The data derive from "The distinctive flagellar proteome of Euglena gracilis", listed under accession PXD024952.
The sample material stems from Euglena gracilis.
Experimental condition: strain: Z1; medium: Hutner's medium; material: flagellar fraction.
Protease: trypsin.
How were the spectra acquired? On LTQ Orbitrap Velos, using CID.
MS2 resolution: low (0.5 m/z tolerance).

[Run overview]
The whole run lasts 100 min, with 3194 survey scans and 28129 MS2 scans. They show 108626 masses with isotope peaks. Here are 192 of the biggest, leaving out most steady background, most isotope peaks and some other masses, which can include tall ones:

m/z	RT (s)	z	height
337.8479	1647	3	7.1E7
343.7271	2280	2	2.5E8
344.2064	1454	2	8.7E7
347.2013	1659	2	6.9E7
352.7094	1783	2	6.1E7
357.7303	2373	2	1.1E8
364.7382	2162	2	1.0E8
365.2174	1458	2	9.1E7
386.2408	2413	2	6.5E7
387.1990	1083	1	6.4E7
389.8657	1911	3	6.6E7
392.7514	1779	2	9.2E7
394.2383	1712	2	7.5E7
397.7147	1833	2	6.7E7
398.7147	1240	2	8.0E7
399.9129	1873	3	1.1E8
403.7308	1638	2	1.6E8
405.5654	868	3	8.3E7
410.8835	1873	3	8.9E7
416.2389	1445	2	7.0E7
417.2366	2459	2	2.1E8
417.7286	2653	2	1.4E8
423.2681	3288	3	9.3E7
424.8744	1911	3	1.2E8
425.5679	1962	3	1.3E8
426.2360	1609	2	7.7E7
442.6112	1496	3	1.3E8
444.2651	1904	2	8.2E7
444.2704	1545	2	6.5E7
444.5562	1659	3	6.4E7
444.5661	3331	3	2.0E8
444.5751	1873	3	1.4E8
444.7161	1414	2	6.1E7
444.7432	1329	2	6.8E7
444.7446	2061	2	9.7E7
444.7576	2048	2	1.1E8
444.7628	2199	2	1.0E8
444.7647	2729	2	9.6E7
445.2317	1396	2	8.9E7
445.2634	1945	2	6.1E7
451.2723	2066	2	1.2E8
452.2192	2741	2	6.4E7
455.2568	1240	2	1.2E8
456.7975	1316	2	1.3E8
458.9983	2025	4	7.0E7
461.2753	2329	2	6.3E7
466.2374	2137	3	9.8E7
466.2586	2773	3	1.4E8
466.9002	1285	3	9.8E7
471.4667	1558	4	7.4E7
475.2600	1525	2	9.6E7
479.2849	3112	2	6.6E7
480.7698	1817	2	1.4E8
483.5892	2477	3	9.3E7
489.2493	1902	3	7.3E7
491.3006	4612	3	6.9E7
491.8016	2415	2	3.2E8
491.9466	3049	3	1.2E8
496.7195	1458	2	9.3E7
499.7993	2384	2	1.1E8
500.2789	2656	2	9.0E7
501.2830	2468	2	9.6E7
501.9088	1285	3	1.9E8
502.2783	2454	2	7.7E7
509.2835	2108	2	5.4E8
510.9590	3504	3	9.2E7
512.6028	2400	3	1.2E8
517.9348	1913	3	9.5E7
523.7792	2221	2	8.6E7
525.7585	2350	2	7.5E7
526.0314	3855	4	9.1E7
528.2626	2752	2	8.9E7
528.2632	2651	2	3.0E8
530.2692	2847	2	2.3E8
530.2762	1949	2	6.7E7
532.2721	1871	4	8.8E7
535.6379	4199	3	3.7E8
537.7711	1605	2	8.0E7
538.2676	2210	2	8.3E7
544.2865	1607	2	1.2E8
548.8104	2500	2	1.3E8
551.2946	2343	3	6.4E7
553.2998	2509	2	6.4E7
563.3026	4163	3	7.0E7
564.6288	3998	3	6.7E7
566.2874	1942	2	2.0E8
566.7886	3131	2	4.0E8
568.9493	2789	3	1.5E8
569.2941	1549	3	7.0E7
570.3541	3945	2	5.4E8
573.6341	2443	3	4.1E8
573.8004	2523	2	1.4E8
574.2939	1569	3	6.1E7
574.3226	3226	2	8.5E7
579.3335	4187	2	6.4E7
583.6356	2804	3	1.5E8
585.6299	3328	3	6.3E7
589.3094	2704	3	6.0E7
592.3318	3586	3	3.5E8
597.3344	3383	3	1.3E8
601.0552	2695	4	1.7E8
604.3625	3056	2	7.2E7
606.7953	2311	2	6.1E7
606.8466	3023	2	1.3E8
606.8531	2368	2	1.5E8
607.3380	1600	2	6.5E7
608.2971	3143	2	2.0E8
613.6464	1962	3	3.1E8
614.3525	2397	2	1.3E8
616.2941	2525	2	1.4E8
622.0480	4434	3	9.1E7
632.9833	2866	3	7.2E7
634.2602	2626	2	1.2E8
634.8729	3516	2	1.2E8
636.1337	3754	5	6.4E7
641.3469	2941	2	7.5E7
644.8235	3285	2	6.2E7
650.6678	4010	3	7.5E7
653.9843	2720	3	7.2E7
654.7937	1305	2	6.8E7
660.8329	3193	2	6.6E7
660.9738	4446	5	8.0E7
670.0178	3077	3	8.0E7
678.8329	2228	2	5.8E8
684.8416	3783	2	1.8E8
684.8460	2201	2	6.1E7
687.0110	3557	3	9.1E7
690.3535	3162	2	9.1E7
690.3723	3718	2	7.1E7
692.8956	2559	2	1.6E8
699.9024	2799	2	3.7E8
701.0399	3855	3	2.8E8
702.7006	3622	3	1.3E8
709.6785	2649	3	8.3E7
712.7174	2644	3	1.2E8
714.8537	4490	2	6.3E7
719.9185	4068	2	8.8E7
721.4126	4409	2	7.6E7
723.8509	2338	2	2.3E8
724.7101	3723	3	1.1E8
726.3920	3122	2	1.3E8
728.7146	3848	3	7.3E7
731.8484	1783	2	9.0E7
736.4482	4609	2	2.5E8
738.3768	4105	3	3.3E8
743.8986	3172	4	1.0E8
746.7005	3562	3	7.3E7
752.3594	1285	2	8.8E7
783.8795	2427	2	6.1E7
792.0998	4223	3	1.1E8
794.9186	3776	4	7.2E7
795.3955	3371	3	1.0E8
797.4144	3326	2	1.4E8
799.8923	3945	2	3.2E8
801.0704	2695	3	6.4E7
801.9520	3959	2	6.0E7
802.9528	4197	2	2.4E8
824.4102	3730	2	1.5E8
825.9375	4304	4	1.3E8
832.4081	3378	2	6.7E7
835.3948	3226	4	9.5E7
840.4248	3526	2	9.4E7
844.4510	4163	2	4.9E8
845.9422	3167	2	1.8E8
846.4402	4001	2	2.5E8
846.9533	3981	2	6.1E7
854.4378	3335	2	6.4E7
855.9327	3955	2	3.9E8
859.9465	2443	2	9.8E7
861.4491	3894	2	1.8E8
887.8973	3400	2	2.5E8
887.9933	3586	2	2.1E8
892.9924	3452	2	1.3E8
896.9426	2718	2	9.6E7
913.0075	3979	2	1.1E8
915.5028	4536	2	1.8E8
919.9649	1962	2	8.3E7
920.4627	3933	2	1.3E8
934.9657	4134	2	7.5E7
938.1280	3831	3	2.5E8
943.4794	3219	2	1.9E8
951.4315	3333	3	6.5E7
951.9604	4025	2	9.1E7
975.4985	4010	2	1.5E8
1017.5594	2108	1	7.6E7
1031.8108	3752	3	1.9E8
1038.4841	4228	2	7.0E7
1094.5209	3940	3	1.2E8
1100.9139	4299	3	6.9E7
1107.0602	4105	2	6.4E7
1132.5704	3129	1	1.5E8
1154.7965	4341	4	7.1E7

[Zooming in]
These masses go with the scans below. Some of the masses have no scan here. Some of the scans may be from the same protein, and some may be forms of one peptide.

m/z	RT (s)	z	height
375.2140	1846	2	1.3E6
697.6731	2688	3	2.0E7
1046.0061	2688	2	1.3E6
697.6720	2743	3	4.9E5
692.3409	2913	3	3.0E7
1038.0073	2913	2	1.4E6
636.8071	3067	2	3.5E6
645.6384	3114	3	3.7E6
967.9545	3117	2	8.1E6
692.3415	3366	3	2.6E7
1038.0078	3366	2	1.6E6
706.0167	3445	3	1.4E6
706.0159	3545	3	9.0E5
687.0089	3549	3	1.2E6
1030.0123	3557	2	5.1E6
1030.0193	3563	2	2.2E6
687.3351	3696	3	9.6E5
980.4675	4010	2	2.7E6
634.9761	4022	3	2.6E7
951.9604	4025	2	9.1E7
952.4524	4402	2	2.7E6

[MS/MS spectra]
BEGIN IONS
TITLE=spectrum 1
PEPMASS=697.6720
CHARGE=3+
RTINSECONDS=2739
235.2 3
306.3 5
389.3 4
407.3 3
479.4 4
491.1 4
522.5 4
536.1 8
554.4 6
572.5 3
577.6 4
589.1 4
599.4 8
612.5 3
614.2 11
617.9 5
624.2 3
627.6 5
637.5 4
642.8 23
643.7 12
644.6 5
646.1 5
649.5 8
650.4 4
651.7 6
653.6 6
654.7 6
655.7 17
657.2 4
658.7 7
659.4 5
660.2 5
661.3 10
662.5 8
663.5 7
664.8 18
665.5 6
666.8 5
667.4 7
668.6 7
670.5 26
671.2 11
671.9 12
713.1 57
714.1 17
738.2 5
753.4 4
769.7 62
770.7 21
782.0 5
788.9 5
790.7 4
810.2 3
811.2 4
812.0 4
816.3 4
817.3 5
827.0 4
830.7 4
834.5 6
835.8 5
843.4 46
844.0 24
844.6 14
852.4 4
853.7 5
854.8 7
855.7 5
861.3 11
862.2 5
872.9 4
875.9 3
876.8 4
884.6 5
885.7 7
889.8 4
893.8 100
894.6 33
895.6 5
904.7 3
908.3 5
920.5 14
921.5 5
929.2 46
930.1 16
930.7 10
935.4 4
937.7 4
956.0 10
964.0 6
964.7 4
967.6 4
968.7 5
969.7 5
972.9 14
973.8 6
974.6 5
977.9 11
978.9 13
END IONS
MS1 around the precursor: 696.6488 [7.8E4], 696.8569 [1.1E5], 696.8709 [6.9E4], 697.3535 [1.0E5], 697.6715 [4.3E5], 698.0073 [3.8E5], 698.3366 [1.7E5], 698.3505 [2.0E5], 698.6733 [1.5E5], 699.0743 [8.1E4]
Interpretation: M(+15.99)SATFIGNNTAIQEM(+15.99)FKR
Confidence: confident
Source protein: Tubulin beta chain (TUBB, P12457, Euglena gracilis)
Fragment annotation:
  235.2 b2
  407.3 b4
  667.4 b6
  713.1 y12(2+)
  769.7 y13(2+)
  843.4 y14(2+)
  893.8 y15(2+)
  929.2 y16(2+)
  967.6 y7
  972.9 y17(2+)

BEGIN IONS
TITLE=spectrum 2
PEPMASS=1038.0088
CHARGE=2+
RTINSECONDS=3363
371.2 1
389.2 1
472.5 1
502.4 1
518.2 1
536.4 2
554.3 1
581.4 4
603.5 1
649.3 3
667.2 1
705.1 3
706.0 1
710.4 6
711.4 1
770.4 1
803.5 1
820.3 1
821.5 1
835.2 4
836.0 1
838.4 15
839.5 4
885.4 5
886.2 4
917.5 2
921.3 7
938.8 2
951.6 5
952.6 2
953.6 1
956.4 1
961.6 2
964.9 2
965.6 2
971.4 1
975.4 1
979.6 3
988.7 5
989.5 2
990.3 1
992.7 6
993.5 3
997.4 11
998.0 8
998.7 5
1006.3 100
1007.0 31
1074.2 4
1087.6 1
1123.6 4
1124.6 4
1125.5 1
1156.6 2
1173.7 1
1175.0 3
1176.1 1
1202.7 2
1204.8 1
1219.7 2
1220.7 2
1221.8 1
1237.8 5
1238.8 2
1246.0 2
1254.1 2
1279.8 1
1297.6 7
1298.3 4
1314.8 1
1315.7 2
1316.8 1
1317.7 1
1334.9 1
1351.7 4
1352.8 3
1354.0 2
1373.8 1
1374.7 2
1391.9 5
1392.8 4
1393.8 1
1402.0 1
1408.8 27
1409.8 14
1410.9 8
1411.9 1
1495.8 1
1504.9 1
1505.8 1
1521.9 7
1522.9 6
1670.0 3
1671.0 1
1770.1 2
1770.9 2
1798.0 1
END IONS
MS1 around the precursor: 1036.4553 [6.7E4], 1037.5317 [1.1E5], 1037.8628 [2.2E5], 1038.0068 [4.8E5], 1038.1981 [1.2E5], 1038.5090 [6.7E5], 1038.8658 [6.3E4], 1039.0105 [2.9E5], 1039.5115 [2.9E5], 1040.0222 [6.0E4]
Compared with scan 1, this peptide measures about 15.99 Da lighter. Moved by the same mass, divided by the ion's charge: scan 1's y7 to 951.6, y12(2+) to 705.1, y14(2+) to 835.2, y16(2+) to 921.3.
Interpretation: M(+15.99)SATFIGNNTAIQEMFKR
Confidence: confident
Source protein: Tubulin beta chain (TUBB, P12457, Euglena gracilis)
Fragment annotation:
  581.4 y4
  649.3 b6-H2O
  705.1 y12(2+)
  710.4 y5
  711.4 y5 13C
  835.2 y14(2+)
  838.4 b8 or y6
  921.3 y16(2+)
  951.6 y7
  1123.6 y9
  1351.7 y11
  1352.8 y11 13C
  1391.9 y12-NH3
  1392.8 y12-NH3 13C
  1408.8 y12
  1409.8 y12 13C
  1521.9 y13
  1522.9 y13 13C

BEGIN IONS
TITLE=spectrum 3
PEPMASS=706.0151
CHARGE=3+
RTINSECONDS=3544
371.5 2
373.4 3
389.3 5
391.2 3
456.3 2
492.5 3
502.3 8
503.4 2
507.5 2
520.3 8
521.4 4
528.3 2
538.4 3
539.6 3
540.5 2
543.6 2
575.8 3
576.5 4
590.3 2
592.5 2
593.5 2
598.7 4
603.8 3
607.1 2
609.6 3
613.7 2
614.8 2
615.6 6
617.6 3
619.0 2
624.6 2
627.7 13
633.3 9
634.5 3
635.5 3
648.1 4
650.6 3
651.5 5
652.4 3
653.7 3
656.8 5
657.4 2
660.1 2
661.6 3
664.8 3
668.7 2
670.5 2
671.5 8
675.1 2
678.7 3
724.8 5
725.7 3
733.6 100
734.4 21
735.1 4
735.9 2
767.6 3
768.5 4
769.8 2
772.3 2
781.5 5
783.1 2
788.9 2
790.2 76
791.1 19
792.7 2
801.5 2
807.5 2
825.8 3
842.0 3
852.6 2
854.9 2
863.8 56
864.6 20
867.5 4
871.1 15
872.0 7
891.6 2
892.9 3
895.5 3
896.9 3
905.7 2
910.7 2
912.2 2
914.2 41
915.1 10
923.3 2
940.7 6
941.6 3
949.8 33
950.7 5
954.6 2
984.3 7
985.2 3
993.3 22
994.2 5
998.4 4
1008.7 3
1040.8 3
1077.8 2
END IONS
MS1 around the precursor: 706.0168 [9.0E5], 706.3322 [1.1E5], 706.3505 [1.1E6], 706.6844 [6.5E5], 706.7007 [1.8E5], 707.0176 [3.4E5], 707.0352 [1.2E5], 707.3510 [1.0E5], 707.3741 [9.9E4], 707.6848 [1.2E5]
Interpretation: MSATFIGNNTAIQE(+57.02)MFKR
Confidence: tentative
Alternatives: MSATFIGNNTAIQEMFK(+57.02)R (doubtful); MSATFIGNNTAIQEM(+57.02)FKR (doubtful)
Too few site-determining ions to place the modification firmly.
Source protein: Tubulin beta chain (TUBB, P12457, Euglena gracilis), if the peptide is right
Fragment annotation for the leading candidate:
  391.2 b4
  538.4 b5
  627.7 y16-H2O(3+) or y16-NH3(3+)
  633.3 b6-H2O
  733.6 y12(2+)
  790.2 y13(2+)
  863.8 y14(2+)
  895.5 y6
  914.2 y15(2+)
  949.8 y16(2+)
  993.3 y17(2+)

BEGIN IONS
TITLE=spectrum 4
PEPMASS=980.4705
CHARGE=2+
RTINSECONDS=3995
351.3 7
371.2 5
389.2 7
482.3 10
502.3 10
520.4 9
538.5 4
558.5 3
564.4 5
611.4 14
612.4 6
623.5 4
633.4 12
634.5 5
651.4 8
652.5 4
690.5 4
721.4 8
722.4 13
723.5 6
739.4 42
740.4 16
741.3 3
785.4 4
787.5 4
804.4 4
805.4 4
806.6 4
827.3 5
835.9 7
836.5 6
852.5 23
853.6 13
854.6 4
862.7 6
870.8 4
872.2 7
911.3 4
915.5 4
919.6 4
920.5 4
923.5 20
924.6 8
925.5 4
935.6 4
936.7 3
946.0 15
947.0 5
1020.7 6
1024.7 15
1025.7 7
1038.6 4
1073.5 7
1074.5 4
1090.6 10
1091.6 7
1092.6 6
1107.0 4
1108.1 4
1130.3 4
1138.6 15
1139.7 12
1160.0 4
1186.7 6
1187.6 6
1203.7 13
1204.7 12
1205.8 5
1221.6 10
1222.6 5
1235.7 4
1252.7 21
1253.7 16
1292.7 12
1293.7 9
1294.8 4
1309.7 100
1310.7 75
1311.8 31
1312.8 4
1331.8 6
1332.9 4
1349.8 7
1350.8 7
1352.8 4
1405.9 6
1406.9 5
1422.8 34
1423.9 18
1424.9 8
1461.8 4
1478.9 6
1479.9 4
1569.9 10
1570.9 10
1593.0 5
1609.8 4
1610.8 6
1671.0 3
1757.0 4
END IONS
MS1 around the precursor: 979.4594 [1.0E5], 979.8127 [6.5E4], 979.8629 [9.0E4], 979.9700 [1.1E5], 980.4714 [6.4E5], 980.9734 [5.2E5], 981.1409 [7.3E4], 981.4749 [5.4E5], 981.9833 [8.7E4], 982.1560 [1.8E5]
Interpretation: unknown

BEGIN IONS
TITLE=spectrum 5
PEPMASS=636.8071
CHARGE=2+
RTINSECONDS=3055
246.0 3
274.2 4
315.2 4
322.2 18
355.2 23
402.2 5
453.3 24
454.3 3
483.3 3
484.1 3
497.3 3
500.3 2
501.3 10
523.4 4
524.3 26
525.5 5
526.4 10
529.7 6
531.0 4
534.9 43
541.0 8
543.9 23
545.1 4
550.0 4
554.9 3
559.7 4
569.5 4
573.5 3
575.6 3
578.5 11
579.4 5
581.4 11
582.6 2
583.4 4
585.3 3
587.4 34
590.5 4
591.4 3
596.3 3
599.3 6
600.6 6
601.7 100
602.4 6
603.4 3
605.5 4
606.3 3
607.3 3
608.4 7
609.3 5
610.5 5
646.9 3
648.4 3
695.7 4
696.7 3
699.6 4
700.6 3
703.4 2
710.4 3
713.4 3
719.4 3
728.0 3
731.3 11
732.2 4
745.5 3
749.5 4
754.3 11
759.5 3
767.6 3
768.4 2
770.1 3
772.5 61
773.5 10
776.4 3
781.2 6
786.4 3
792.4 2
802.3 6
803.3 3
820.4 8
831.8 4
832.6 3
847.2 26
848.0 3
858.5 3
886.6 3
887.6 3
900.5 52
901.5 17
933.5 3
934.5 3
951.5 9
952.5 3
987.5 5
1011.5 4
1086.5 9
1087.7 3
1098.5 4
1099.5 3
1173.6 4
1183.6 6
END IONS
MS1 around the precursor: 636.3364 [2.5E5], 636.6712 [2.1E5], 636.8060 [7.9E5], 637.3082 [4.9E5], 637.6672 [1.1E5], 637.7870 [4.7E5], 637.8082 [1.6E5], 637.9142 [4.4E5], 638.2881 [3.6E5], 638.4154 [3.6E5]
Interpretation: VSE(+57.02)QFTAMFR
Confidence: fairly confident
Source protein: Tubulin beta chain (TUBB, P12457, Euglena gracilis)
Fragment annotation:
  322.2 y2
  355.2 b3-H2O
  453.3 y3
  454.3 y3 13C
  483.3 b4-H2O
  501.3 b4
  524.3 y4
  534.9 y8-H2O(2+)
  543.9 y8(2+)
  578.5 y9-H2O(2+)
  587.4 y9(2+)
  648.4 b5
  731.3 b6-H2O
  732.2 b6-H2O 13C
  749.5 b6
  772.5 y6
  773.5 y6 13C
  820.4 b7
  900.5 y7
  901.5 y7 13C
  933.5 b8-H2O
  951.5 b8
  952.5 b8 13C
  1086.5 y8
  1087.7 y8 13C
  1098.5 b9
  1099.5 b9 13C
  1173.6 y9

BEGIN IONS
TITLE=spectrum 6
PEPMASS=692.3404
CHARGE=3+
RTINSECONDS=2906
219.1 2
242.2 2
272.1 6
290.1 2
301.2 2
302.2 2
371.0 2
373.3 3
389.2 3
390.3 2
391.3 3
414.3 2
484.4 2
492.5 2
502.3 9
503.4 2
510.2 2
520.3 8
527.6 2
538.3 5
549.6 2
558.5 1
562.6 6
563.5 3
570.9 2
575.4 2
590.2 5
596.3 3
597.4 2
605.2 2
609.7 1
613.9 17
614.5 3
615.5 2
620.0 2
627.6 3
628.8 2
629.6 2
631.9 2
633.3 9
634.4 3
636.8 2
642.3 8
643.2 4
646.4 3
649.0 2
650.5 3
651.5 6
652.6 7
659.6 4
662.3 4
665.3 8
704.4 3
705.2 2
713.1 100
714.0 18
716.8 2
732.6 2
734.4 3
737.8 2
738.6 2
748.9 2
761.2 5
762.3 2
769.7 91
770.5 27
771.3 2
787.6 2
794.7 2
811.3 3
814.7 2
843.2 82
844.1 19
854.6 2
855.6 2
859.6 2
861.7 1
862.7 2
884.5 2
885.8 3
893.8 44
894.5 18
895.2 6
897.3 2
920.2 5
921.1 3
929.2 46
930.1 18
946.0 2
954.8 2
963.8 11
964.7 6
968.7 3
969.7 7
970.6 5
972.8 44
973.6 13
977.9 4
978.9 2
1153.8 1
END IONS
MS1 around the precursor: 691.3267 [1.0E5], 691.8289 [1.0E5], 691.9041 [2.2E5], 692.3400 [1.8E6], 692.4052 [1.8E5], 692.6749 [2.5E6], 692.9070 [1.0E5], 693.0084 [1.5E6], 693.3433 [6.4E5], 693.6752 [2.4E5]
Compared with scan 1, this peptide measures about 15.99 Da lighter. Recurring here: scan 1's y12(2+), y13(2+), y14(2+), y15(2+), y16(2+) and y17(2+). Shifted by that mass: that scan's b4 to 391.3.
Interpretation: MSATFIGNNTAIQEM(+15.99)FKR
Confidence: confident
Source protein: Tubulin beta chain (TUBB, P12457, Euglena gracilis)
Fragment annotation:
  272.1 b3-H2O
  290.1 b3
  391.3 b4
  538.3 b5
  613.9 y16-H2O(3+)
  633.3 b6-H2O
  634.4 b6-H2O 13C
  713.1 y12(2+)
  769.7 y13(2+)
  843.2 y14(2+)
  893.8 y15(2+)
  929.2 y16(2+)
  963.8 y17-H2O(2+) or y17-NH3(2+)
  972.8 y17(2+)

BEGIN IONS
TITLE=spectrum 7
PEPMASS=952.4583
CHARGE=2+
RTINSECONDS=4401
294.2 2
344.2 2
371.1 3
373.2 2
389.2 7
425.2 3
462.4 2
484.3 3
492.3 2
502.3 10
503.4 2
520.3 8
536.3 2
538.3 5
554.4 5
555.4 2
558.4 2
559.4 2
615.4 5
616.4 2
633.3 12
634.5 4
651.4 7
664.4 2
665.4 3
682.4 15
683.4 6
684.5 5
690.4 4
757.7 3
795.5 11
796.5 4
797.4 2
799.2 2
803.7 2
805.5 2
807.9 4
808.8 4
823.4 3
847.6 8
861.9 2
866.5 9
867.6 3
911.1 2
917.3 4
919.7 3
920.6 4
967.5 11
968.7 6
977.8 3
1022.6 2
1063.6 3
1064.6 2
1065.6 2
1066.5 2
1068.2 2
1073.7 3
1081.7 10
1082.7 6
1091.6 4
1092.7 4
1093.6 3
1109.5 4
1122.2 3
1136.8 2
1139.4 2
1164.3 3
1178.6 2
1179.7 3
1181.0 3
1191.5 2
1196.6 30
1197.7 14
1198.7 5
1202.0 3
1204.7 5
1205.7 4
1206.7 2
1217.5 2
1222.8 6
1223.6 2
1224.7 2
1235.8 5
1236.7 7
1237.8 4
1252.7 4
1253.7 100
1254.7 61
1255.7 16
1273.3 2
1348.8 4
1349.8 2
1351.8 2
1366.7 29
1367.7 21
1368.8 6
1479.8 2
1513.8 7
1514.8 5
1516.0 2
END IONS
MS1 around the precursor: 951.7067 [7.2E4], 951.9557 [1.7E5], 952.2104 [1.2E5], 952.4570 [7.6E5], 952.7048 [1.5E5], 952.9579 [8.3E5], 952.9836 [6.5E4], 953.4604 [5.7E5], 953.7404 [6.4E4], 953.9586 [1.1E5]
Interpretation: MSATFIGN(+0.98)NTAIQEMFK
Confidence: fairly confident
Alternatives: MSATFIGNN(+0.98)TAIQEMFK (doubtful)
Too few site-determining ions to place the modification firmly.
Source protein: Tubulin beta chain (TUBB, P12457, Euglena gracilis)
Fragment annotation for the leading candidate:
  294.2 y2
  373.2 b4-H2O
  425.2 y3
  484.3 y8(2+)
  520.3 b5-H2O
  538.3 b5
  554.4 y4
  555.4 y4 13C
  633.3 b6-H2O
  634.5 b6-H2O 13C
  651.4 b6
  665.4 y5-NH3
  682.4 y5
  683.4 y5 13C
  690.4 b7-H2O
  795.5 y6
  796.5 y6 13C
  805.5 b8-H2O
  823.4 b8
  866.5 y7
  867.6 y7 13C
  967.5 y8
  968.7 y8 13C
  1063.6 y9-H2O
  1081.7 y9
  1082.7 y9 13C
  1091.6 b11-H2O
  1109.5 b11
  1178.6 y10-H2O
  1196.6 y10
  1197.7 y10 13C
  1204.7 b12-H2O
  1222.8 b12
  1223.6 b12 13C
  1253.7 y11
  1254.7 y11 13C
  1348.8 y12-H2O
  1366.7 y12
  1367.7 y12 13C
  1513.8 y13
  1514.8 y13 13C

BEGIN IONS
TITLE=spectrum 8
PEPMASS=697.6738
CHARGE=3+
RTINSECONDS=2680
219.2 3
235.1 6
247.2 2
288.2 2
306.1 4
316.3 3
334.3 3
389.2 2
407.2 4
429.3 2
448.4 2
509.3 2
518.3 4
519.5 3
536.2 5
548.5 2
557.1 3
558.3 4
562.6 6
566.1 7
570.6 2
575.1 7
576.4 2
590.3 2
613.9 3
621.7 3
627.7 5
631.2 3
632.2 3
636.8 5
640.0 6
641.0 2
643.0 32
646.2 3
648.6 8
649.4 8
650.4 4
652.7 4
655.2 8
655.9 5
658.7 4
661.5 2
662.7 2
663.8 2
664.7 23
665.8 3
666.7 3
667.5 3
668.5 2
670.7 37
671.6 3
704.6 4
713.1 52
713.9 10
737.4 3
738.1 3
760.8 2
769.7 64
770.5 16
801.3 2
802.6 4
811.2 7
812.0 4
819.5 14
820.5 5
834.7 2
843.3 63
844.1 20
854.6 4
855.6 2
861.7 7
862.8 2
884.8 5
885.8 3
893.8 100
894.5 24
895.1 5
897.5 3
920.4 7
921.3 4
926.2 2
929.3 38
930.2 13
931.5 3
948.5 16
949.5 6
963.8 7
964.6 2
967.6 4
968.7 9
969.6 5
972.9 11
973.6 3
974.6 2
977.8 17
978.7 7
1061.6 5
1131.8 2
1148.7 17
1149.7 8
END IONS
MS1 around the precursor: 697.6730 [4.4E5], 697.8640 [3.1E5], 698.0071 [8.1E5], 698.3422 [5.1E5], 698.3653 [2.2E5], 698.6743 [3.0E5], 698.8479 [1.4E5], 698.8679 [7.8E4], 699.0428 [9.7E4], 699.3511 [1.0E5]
The same precursor as scan 1. Shared peaks include that scan's b4, y7, y12(2+), y13(2+), y14(2+), y15(2+), y16(2+) and y17(2+).
Interpretation: M(+15.99)SATFIGNNTAIQEM(+15.99)FKR
Confidence: confident
Source protein: Tubulin beta chain (TUBB, P12457, Euglena gracilis)
Fragment annotation:
  235.1 b2
  306.1 b3
  407.2 b4
  649.4 b6-H2O
  650.4 b6-H2O 13C
  713.1 y12(2+)
  769.7 y13(2+)
  843.3 y14(2+)
  893.8 y15(2+)
  929.3 y16(2+)
  967.6 y7
  972.9 y17(2+)

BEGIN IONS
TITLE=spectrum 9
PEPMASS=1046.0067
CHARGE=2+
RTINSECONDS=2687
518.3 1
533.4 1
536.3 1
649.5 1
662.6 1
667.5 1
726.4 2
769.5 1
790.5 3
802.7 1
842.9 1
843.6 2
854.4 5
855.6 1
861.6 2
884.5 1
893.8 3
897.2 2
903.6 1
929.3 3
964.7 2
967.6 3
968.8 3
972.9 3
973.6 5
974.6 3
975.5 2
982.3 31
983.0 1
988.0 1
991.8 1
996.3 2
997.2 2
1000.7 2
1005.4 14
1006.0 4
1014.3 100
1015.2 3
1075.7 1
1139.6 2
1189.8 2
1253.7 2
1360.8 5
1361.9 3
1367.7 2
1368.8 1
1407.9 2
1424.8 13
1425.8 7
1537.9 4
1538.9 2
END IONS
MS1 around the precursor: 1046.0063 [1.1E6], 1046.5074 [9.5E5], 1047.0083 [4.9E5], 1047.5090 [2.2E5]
Same neutral mass as scan 8, at another charge and at about the same time. The peaks in common include that scan's y7, y15(2+) and y16(2+).
Interpretation: M(+15.99)SATFIGNNTAIQEM(+15.99)FKR
Confidence: fairly confident
Source protein: Tubulin beta chain (TUBB, P12457, Euglena gracilis)
Fragment annotation:
  726.4 y5
  854.4 y6
  855.6 y6 13C
  893.8 y15(2+)
  929.3 y16(2+)
  967.6 y7
  1253.7 y10
  1367.7 y11
  1368.8 y11 13C
  1424.8 y12
  1425.8 y12 13C
  1537.9 y13
  1538.9 y13 13C

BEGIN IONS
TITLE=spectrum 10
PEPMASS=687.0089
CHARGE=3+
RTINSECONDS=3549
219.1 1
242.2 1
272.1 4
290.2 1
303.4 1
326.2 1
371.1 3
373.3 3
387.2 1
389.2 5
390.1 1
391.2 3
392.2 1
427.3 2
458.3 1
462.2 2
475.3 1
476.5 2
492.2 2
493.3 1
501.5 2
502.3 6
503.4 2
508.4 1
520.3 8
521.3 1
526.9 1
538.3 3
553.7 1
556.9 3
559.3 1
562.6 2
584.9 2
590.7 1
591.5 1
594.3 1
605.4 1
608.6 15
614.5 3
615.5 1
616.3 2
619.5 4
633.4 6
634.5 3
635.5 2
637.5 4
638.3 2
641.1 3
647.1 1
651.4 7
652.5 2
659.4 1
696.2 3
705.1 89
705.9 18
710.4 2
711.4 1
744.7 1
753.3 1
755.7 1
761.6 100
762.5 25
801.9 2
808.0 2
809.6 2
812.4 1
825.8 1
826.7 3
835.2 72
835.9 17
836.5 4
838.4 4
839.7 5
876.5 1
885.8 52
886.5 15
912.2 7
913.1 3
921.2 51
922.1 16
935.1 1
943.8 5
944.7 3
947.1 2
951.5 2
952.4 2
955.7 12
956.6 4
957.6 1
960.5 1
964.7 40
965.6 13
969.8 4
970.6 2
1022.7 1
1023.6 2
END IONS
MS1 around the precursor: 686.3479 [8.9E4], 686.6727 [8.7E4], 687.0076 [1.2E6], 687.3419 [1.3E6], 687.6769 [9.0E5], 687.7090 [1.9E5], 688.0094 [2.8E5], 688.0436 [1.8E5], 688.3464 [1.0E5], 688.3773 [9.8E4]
Relative to scan 6, the neutral mass is about 15.99 Da lighter. Shared peaks include that scan's b4 and b5. Shifted by that mass, divided by the ion's charge: scan 6's y12(2+) to 705.1, y13(2+) to 761.6, y14(2+) to 835.2, y15(2+) to 885.8, y16(2+) to 921.2.
Interpretation: MSATFIGNNTAIQEMFKR
Confidence: confident
Source protein: Tubulin beta chain (TUBB, P12457, Euglena gracilis)
Fragment annotation:
  272.1 b3-H2O
  391.2 b4
  520.3 b5-H2O
  521.3 b5-H2O 13C
  538.3 b5
  619.5 y10(2+)
  633.4 b6-H2O
  634.5 b6-H2O 13C
  651.4 b6
  652.5 b6 13C
  705.1 y12(2+)
  761.6 y13(2+)
  835.2 y14(2+)
  838.4 y6
  885.8 y15(2+)
  921.2 y16(2+)
  955.7 y17-H2O(2+)
  964.7 y17(2+)

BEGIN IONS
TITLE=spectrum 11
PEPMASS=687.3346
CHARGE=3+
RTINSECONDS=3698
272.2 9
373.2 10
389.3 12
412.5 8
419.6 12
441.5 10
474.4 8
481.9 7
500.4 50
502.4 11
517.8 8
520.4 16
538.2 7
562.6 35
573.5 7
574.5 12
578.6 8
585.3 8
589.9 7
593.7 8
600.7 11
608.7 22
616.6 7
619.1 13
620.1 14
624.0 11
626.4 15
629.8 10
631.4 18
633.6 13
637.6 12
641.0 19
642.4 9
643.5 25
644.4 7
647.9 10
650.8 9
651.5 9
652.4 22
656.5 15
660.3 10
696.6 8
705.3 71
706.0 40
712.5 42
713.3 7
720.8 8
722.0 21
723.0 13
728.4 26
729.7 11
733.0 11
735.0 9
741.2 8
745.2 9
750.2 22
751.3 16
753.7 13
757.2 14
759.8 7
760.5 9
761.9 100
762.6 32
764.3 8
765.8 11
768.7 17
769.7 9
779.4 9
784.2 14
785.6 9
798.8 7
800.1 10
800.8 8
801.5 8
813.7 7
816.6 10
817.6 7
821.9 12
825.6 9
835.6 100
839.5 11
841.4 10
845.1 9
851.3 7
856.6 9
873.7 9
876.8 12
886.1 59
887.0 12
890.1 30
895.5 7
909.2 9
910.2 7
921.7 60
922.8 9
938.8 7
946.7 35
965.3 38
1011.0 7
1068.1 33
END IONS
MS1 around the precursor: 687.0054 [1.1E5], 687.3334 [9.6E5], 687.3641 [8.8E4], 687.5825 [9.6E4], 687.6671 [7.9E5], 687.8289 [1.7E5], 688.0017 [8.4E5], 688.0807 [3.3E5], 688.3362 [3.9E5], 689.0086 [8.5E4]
Interpretation: MSATFIGNN(+0.98)TAIQEMFKR
Confidence: doubtful
Alternatives: MSATFIGN(+0.98)NTAIQEMFKR (doubtful); MSATFIGNNTAIQ(+0.98)EMFKR (doubtful)
Too few site-determining ions to place the modification firmly.
Source protein: Tubulin beta chain (TUBB, P12457, Euglena gracilis)
Fragment annotation for the leading candidate:
  538.2 b5
  562.6 y9(2+)
  620.1 y10(2+)
  705.3 y12(2+)
  761.9 y13(2+)
  835.6 y14(2+)
  886.1 y15(2+)
  921.7 y16(2+)
  965.3 y17(2+)

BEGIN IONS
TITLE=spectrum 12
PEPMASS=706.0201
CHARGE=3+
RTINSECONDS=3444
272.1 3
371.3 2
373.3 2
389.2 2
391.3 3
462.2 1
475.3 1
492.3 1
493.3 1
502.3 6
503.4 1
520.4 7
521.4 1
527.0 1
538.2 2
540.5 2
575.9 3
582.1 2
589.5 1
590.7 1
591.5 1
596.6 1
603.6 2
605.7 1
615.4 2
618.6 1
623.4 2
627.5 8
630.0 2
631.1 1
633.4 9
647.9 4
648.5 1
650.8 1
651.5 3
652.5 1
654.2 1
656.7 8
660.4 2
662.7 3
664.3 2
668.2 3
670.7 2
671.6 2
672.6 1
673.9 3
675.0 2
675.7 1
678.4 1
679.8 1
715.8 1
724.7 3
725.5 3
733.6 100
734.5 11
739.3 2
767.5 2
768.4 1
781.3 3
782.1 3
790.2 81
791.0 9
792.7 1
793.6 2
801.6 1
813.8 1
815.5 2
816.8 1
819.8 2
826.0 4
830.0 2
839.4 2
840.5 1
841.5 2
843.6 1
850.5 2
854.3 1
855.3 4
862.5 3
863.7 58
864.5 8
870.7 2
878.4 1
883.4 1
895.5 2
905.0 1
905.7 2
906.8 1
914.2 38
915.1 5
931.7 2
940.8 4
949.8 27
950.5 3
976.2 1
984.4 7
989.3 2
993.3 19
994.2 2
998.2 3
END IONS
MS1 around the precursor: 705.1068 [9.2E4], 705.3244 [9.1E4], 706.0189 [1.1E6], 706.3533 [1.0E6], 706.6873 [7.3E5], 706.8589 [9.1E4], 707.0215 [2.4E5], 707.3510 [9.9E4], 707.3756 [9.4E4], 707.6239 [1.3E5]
Compared with scan 10, this peptide measures about 57.03 Da heavier. Recurring here: scan 10's b4 and b5. Moved by the same mass, divided by the ion's charge: scan 10's y6 to 895.5, y10(2+) to 647.9, y12(2+) to 733.6, y13(2+) to 790.2, y14(2+) to 863.7.
Interpretation: MSATFIGNNTAIQE(+57.02)MFKR
Confidence: tentative
Alternatives: MSATFIGNNTAIQEM(+57.02)FKR (doubtful); MSATFIGNNTAIQEMFK(+57.02)R (doubtful)
Too few site-determining ions to place the modification firmly.
Source protein: Tubulin beta chain (TUBB, P12457, Euglena gracilis), if the peptide is right
Fragment annotation for the leading candidate:
  272.1 b3-H2O
  391.3 b4
  538.2 b5
  627.5 y16-H2O(3+)
  633.4 y16(3+) or b6-H2O
  647.9 y10(2+)
  656.7 y17-H2O(3+) or y17-NH3(3+)
  733.6 y12(2+)
  790.2 y13(2+)
  863.7 y14(2+)
  895.5 y6
  914.2 y15(2+)
  949.8 y16(2+)
  993.3 y17(2+)

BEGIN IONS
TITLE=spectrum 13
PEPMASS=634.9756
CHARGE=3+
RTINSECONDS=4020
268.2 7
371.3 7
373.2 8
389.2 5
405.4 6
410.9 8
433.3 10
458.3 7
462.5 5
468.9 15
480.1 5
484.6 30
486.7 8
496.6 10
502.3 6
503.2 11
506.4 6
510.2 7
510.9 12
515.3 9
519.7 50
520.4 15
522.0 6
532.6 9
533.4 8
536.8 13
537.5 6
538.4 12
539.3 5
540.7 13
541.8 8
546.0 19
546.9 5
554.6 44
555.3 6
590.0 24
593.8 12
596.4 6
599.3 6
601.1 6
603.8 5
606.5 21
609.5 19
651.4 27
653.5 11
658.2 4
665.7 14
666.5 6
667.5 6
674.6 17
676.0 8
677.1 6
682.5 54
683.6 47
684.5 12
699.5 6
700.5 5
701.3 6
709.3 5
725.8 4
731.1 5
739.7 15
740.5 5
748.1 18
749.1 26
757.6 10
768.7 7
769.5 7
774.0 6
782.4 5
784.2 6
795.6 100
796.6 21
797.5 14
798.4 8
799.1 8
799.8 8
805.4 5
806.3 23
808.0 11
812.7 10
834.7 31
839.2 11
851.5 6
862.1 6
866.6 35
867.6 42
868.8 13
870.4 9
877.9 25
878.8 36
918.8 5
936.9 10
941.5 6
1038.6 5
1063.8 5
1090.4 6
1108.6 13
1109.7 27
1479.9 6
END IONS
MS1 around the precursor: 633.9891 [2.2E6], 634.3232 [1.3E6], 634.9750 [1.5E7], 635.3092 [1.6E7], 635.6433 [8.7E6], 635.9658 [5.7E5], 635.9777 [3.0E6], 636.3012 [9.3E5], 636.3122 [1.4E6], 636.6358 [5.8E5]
Compared with scan 7, this peptide measures about 1.00 Da lighter. The peaks in common include scan 7's b5, b6, y5, y6, y7 and y8(2+).
Interpretation: MSATFIGNNTAIQEMFK
Confidence: fairly confident
Source protein: Tubulin beta chain (TUBB, P12457, Euglena gracilis)
Fragment annotation:
  373.2 b4-H2O
  468.9 b9(2+)
  484.6 y8(2+)
  519.7 b10(2+)
  520.4 b5-H2O
  532.6 y9-H2O(2+)
  537.5 y4-NH3
  538.4 b5
  539.3 b5 13C
  546.0 b11-H2O(2+)
  554.6 b11(2+) or y4
  651.4 b6
  666.5 b13-H2O(2+)
  674.6 y12-H2O(2+)
  682.5 y5
  748.1 y13-H2O(2+)
  795.6 y6
  796.6 y6 13C
  866.6 y7
  878.8 b16(2+)
  1108.6 b11

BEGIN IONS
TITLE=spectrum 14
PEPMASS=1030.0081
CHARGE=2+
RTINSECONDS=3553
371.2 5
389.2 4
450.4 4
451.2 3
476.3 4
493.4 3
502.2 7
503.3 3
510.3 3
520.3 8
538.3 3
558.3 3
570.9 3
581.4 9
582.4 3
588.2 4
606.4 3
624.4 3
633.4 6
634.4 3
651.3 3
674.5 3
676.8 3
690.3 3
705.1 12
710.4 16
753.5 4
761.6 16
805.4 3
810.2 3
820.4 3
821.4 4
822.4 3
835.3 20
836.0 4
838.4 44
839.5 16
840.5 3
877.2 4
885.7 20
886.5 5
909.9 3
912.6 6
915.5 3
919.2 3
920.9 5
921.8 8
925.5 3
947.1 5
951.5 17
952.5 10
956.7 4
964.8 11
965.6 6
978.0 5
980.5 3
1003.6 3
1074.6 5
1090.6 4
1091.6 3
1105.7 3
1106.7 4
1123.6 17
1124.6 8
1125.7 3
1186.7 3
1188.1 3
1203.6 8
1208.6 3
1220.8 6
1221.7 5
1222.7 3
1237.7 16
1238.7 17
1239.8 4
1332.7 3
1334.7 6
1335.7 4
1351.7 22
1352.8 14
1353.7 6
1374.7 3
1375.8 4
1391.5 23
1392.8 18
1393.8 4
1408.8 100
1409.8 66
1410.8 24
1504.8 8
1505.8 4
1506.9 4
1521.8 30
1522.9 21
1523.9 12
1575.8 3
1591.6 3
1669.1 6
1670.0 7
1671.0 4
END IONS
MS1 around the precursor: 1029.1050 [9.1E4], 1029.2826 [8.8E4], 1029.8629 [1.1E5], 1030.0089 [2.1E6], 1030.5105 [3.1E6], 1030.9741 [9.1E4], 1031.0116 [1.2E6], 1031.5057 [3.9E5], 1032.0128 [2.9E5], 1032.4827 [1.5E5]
The same neutral mass as scan 10, in a different charge state and at about the same time. Recurring here: that scan's b5, b6, y6, y12(2+), y13(2+), y14(2+), y15(2+) and y17(2+).
Interpretation: MSATFIGNNTAIQEMFKR
Confidence: confident
Source protein: Tubulin beta chain (TUBB, P12457, Euglena gracilis)
Fragment annotation:
  450.4 y3
  510.3 a5
  520.3 b5-H2O
  538.3 b5
  581.4 y4
  582.4 y4 13C
  633.4 b6-H2O
  634.4 b6-H2O 13C
  651.3 b6
  690.3 b7-H2O
  705.1 y12(2+)
  710.4 y5
  761.6 y13(2+)
  805.4 b8-NH3
  820.4 y6-H2O
  821.4 y6-NH3
  822.4 b8
  835.3 y14(2+)
  838.4 y6
  839.5 y6 13C
  885.7 y15(2+)
  951.5 y7
  952.5 y7 13C
  964.8 y17(2+)
  1090.6 b11-H2O
  1105.7 y9-H2O
  1123.6 y9
  1124.6 y9 13C
  1203.6 b12-H2O
  1237.7 y10
  1332.7 b13-NH3
  1334.7 y11-NH3
  1335.7 y11-NH3 13C
  1351.7 y11
  1352.8 y11 13C
  1408.8 y12
  1409.8 y12 13C
  1504.8 y13-NH3
  1505.8 y13-NH3 13C
  1521.8 y13
  1522.9 y13 13C

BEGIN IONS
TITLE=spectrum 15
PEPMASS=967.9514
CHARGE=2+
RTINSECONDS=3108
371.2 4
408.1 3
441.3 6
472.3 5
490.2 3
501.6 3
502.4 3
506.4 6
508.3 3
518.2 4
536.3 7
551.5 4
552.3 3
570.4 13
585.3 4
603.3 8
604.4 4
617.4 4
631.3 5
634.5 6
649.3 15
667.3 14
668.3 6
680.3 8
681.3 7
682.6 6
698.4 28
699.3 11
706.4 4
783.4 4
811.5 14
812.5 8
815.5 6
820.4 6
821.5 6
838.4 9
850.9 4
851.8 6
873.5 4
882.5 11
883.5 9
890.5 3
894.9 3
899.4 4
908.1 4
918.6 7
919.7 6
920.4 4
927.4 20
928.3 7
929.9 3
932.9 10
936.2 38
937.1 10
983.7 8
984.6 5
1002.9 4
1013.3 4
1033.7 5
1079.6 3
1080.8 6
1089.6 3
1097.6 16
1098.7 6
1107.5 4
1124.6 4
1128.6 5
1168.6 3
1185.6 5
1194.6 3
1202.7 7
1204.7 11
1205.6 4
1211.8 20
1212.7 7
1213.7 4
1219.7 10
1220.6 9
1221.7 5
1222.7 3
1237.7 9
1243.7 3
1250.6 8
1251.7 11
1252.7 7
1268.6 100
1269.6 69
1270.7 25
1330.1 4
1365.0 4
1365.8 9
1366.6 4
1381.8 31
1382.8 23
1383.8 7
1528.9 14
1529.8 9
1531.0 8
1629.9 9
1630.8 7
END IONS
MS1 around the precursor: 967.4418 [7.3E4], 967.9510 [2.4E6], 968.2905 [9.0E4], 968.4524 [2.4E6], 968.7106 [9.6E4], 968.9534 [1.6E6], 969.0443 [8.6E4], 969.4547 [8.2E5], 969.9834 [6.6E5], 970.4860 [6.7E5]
Relative to scan 2, this peptide measures about 140.11 Da lighter. Shifted by that mass: scan 2's y4 to 441.3 (y3 here), y5 to 570.4 (y4 here), y7 to 811.5 (y6 here), y9 to 983.7 (y8 here), y11 to 1211.8 (y10 here).
Interpretation: M(+15.99)SATFIGNNTAIQEM(+15.99)FK
Confidence: confident
Source protein: Tubulin beta chain (TUBB, P12457, Euglena gracilis)
Fragment annotation:
  441.3 y3
  536.3 b5-H2O
  570.4 y4
  649.3 b6-H2O
  667.3 b6
  668.3 b6 13C
  680.3 y5-H2O
  698.4 y5
  699.3 y5 13C
  706.4 b7-H2O
  811.5 y6
  812.5 y6 13C
  815.5 y14(2+)
  820.4 b8-H2O
  821.5 b8-NH3
  838.4 b8
  882.5 y7
  983.7 y8
  984.6 y8 13C
  1079.6 y9-H2O
  1097.6 y9
  1098.7 y9 13C
  1107.5 b11-NH3
  1124.6 b11
  1194.6 y10-NH3
  1211.8 y10
  1212.7 y10 13C
  1219.7 b12-H2O
  1237.7 b12
  1250.6 y11-H2O
  1251.7 y11-NH3
  1252.7 y11-NH3 13C
  1268.6 y11
  1269.6 y11 13C
  1365.8 b13
  1381.8 y12
  1382.8 y12 13C
  1528.9 y13
  1529.8 y13 13C
  1629.9 y14
  1630.8 y14 13C

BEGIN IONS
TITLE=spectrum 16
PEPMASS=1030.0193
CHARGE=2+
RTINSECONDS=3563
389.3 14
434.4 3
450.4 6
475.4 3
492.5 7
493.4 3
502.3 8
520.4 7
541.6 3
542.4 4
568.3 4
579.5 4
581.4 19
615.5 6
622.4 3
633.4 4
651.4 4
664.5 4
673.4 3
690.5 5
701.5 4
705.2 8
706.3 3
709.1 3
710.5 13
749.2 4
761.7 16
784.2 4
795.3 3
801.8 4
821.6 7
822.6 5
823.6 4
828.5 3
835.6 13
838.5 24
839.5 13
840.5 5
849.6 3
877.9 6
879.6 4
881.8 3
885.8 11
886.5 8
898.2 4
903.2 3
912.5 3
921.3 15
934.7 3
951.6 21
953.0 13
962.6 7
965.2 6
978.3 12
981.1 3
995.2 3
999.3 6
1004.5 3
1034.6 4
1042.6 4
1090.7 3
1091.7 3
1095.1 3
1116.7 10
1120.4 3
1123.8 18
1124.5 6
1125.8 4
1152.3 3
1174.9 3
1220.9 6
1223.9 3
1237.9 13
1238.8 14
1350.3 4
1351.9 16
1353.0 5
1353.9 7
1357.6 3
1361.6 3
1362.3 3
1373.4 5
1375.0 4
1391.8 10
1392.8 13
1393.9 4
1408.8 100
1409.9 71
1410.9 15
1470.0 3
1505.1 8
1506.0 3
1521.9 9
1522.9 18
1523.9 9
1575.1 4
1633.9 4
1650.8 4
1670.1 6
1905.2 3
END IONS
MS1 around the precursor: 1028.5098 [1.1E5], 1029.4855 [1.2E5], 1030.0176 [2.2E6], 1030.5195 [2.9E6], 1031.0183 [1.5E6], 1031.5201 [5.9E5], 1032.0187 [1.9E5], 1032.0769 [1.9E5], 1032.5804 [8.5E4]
Same neutral mass as scan 10, in a different charge state and at about the same time. The peaks in common include that scan's b6, y6, y12(2+), y13(2+), y15(2+) and y16(2+).
Interpretation: MSATFIGNNTAIQEMFKR
Confidence: confident
Source protein: Tubulin beta chain (TUBB, P12457, Euglena gracilis)
Fragment annotation:
  450.4 y3
  520.4 b5-H2O
  581.4 y4
  633.4 b6-H2O
  651.4 b6
  690.5 b7-H2O
  705.2 y12(2+)
  710.5 y5
  761.7 y13(2+)
  838.5 y6
  839.5 y6 13C
  885.8 y15(2+)
  921.3 y16(2+)
  951.6 y7
  1090.7 b11-H2O
  1091.7 b11-NH3
  1123.8 y9
  1237.9 y10
  1351.9 y11
  1353.0 y11 13C
  1391.8 y12-NH3
  1408.8 y12
  1409.9 y12 13C
  1521.9 y13

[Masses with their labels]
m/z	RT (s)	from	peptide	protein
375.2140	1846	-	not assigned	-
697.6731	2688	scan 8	M(+15.99)SATFIGNNTAIQEM(+15.99)FKR	TUBB
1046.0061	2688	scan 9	M(+15.99)SATFIGNNTAIQEM(+15.99)FKR	TUBB
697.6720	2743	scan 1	M(+15.99)SATFIGNNTAIQEM(+15.99)FKR	TUBB
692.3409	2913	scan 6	MSATFIGNNTAIQEM(+15.99)FKR	TUBB
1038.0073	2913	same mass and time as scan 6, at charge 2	MSATFIGNNTAIQEM(+15.99)FKR	TUBB
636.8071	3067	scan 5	VSE(+57.02)QFTAMFR	TUBB
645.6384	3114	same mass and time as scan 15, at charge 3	M(+15.99)SATFIGNNTAIQEM(+15.99)FK	TUBB
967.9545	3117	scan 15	M(+15.99)SATFIGNNTAIQEM(+15.99)FK	TUBB
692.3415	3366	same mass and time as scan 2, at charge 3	M(+15.99)SATFIGNNTAIQEMFKR	TUBB
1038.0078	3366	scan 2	M(+15.99)SATFIGNNTAIQEMFKR	TUBB
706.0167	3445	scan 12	MSATFIGNNTAIQE(+57.02)MFKR (uncertain)	TUBB, if the peptide is right
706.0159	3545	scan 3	MSATFIGNNTAIQE(+57.02)MFKR (only a guess)	TUBB, if the peptide is right
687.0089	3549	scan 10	MSATFIGNNTAIQEMFKR	TUBB
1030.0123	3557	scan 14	MSATFIGNNTAIQEMFKR	TUBB
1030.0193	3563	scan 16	MSATFIGNNTAIQEMFKR	TUBB
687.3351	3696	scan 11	MSATFIGNN(+0.98)TAIQEMFKR (site uncertain)	TUBB
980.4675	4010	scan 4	not assigned	-
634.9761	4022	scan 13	MSATFIGNNTAIQEMFK	TUBB
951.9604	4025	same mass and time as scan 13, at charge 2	MSATFIGNNTAIQEMFK	TUBB
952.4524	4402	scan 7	MSATFIGN(+0.98)NTAIQEMFK (site uncertain)	TUBB

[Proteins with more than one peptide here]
- Scans 1, 2, 5, 6, 7, 8, 9, 10, 11, 13, 14, 15 and 16: 3 peptides of Tubulin beta chain (TUBB, P12457, Euglena gracilis). These scans cover residues 360-387 of its 442 residues. Scans 3 and 12 may belong here too.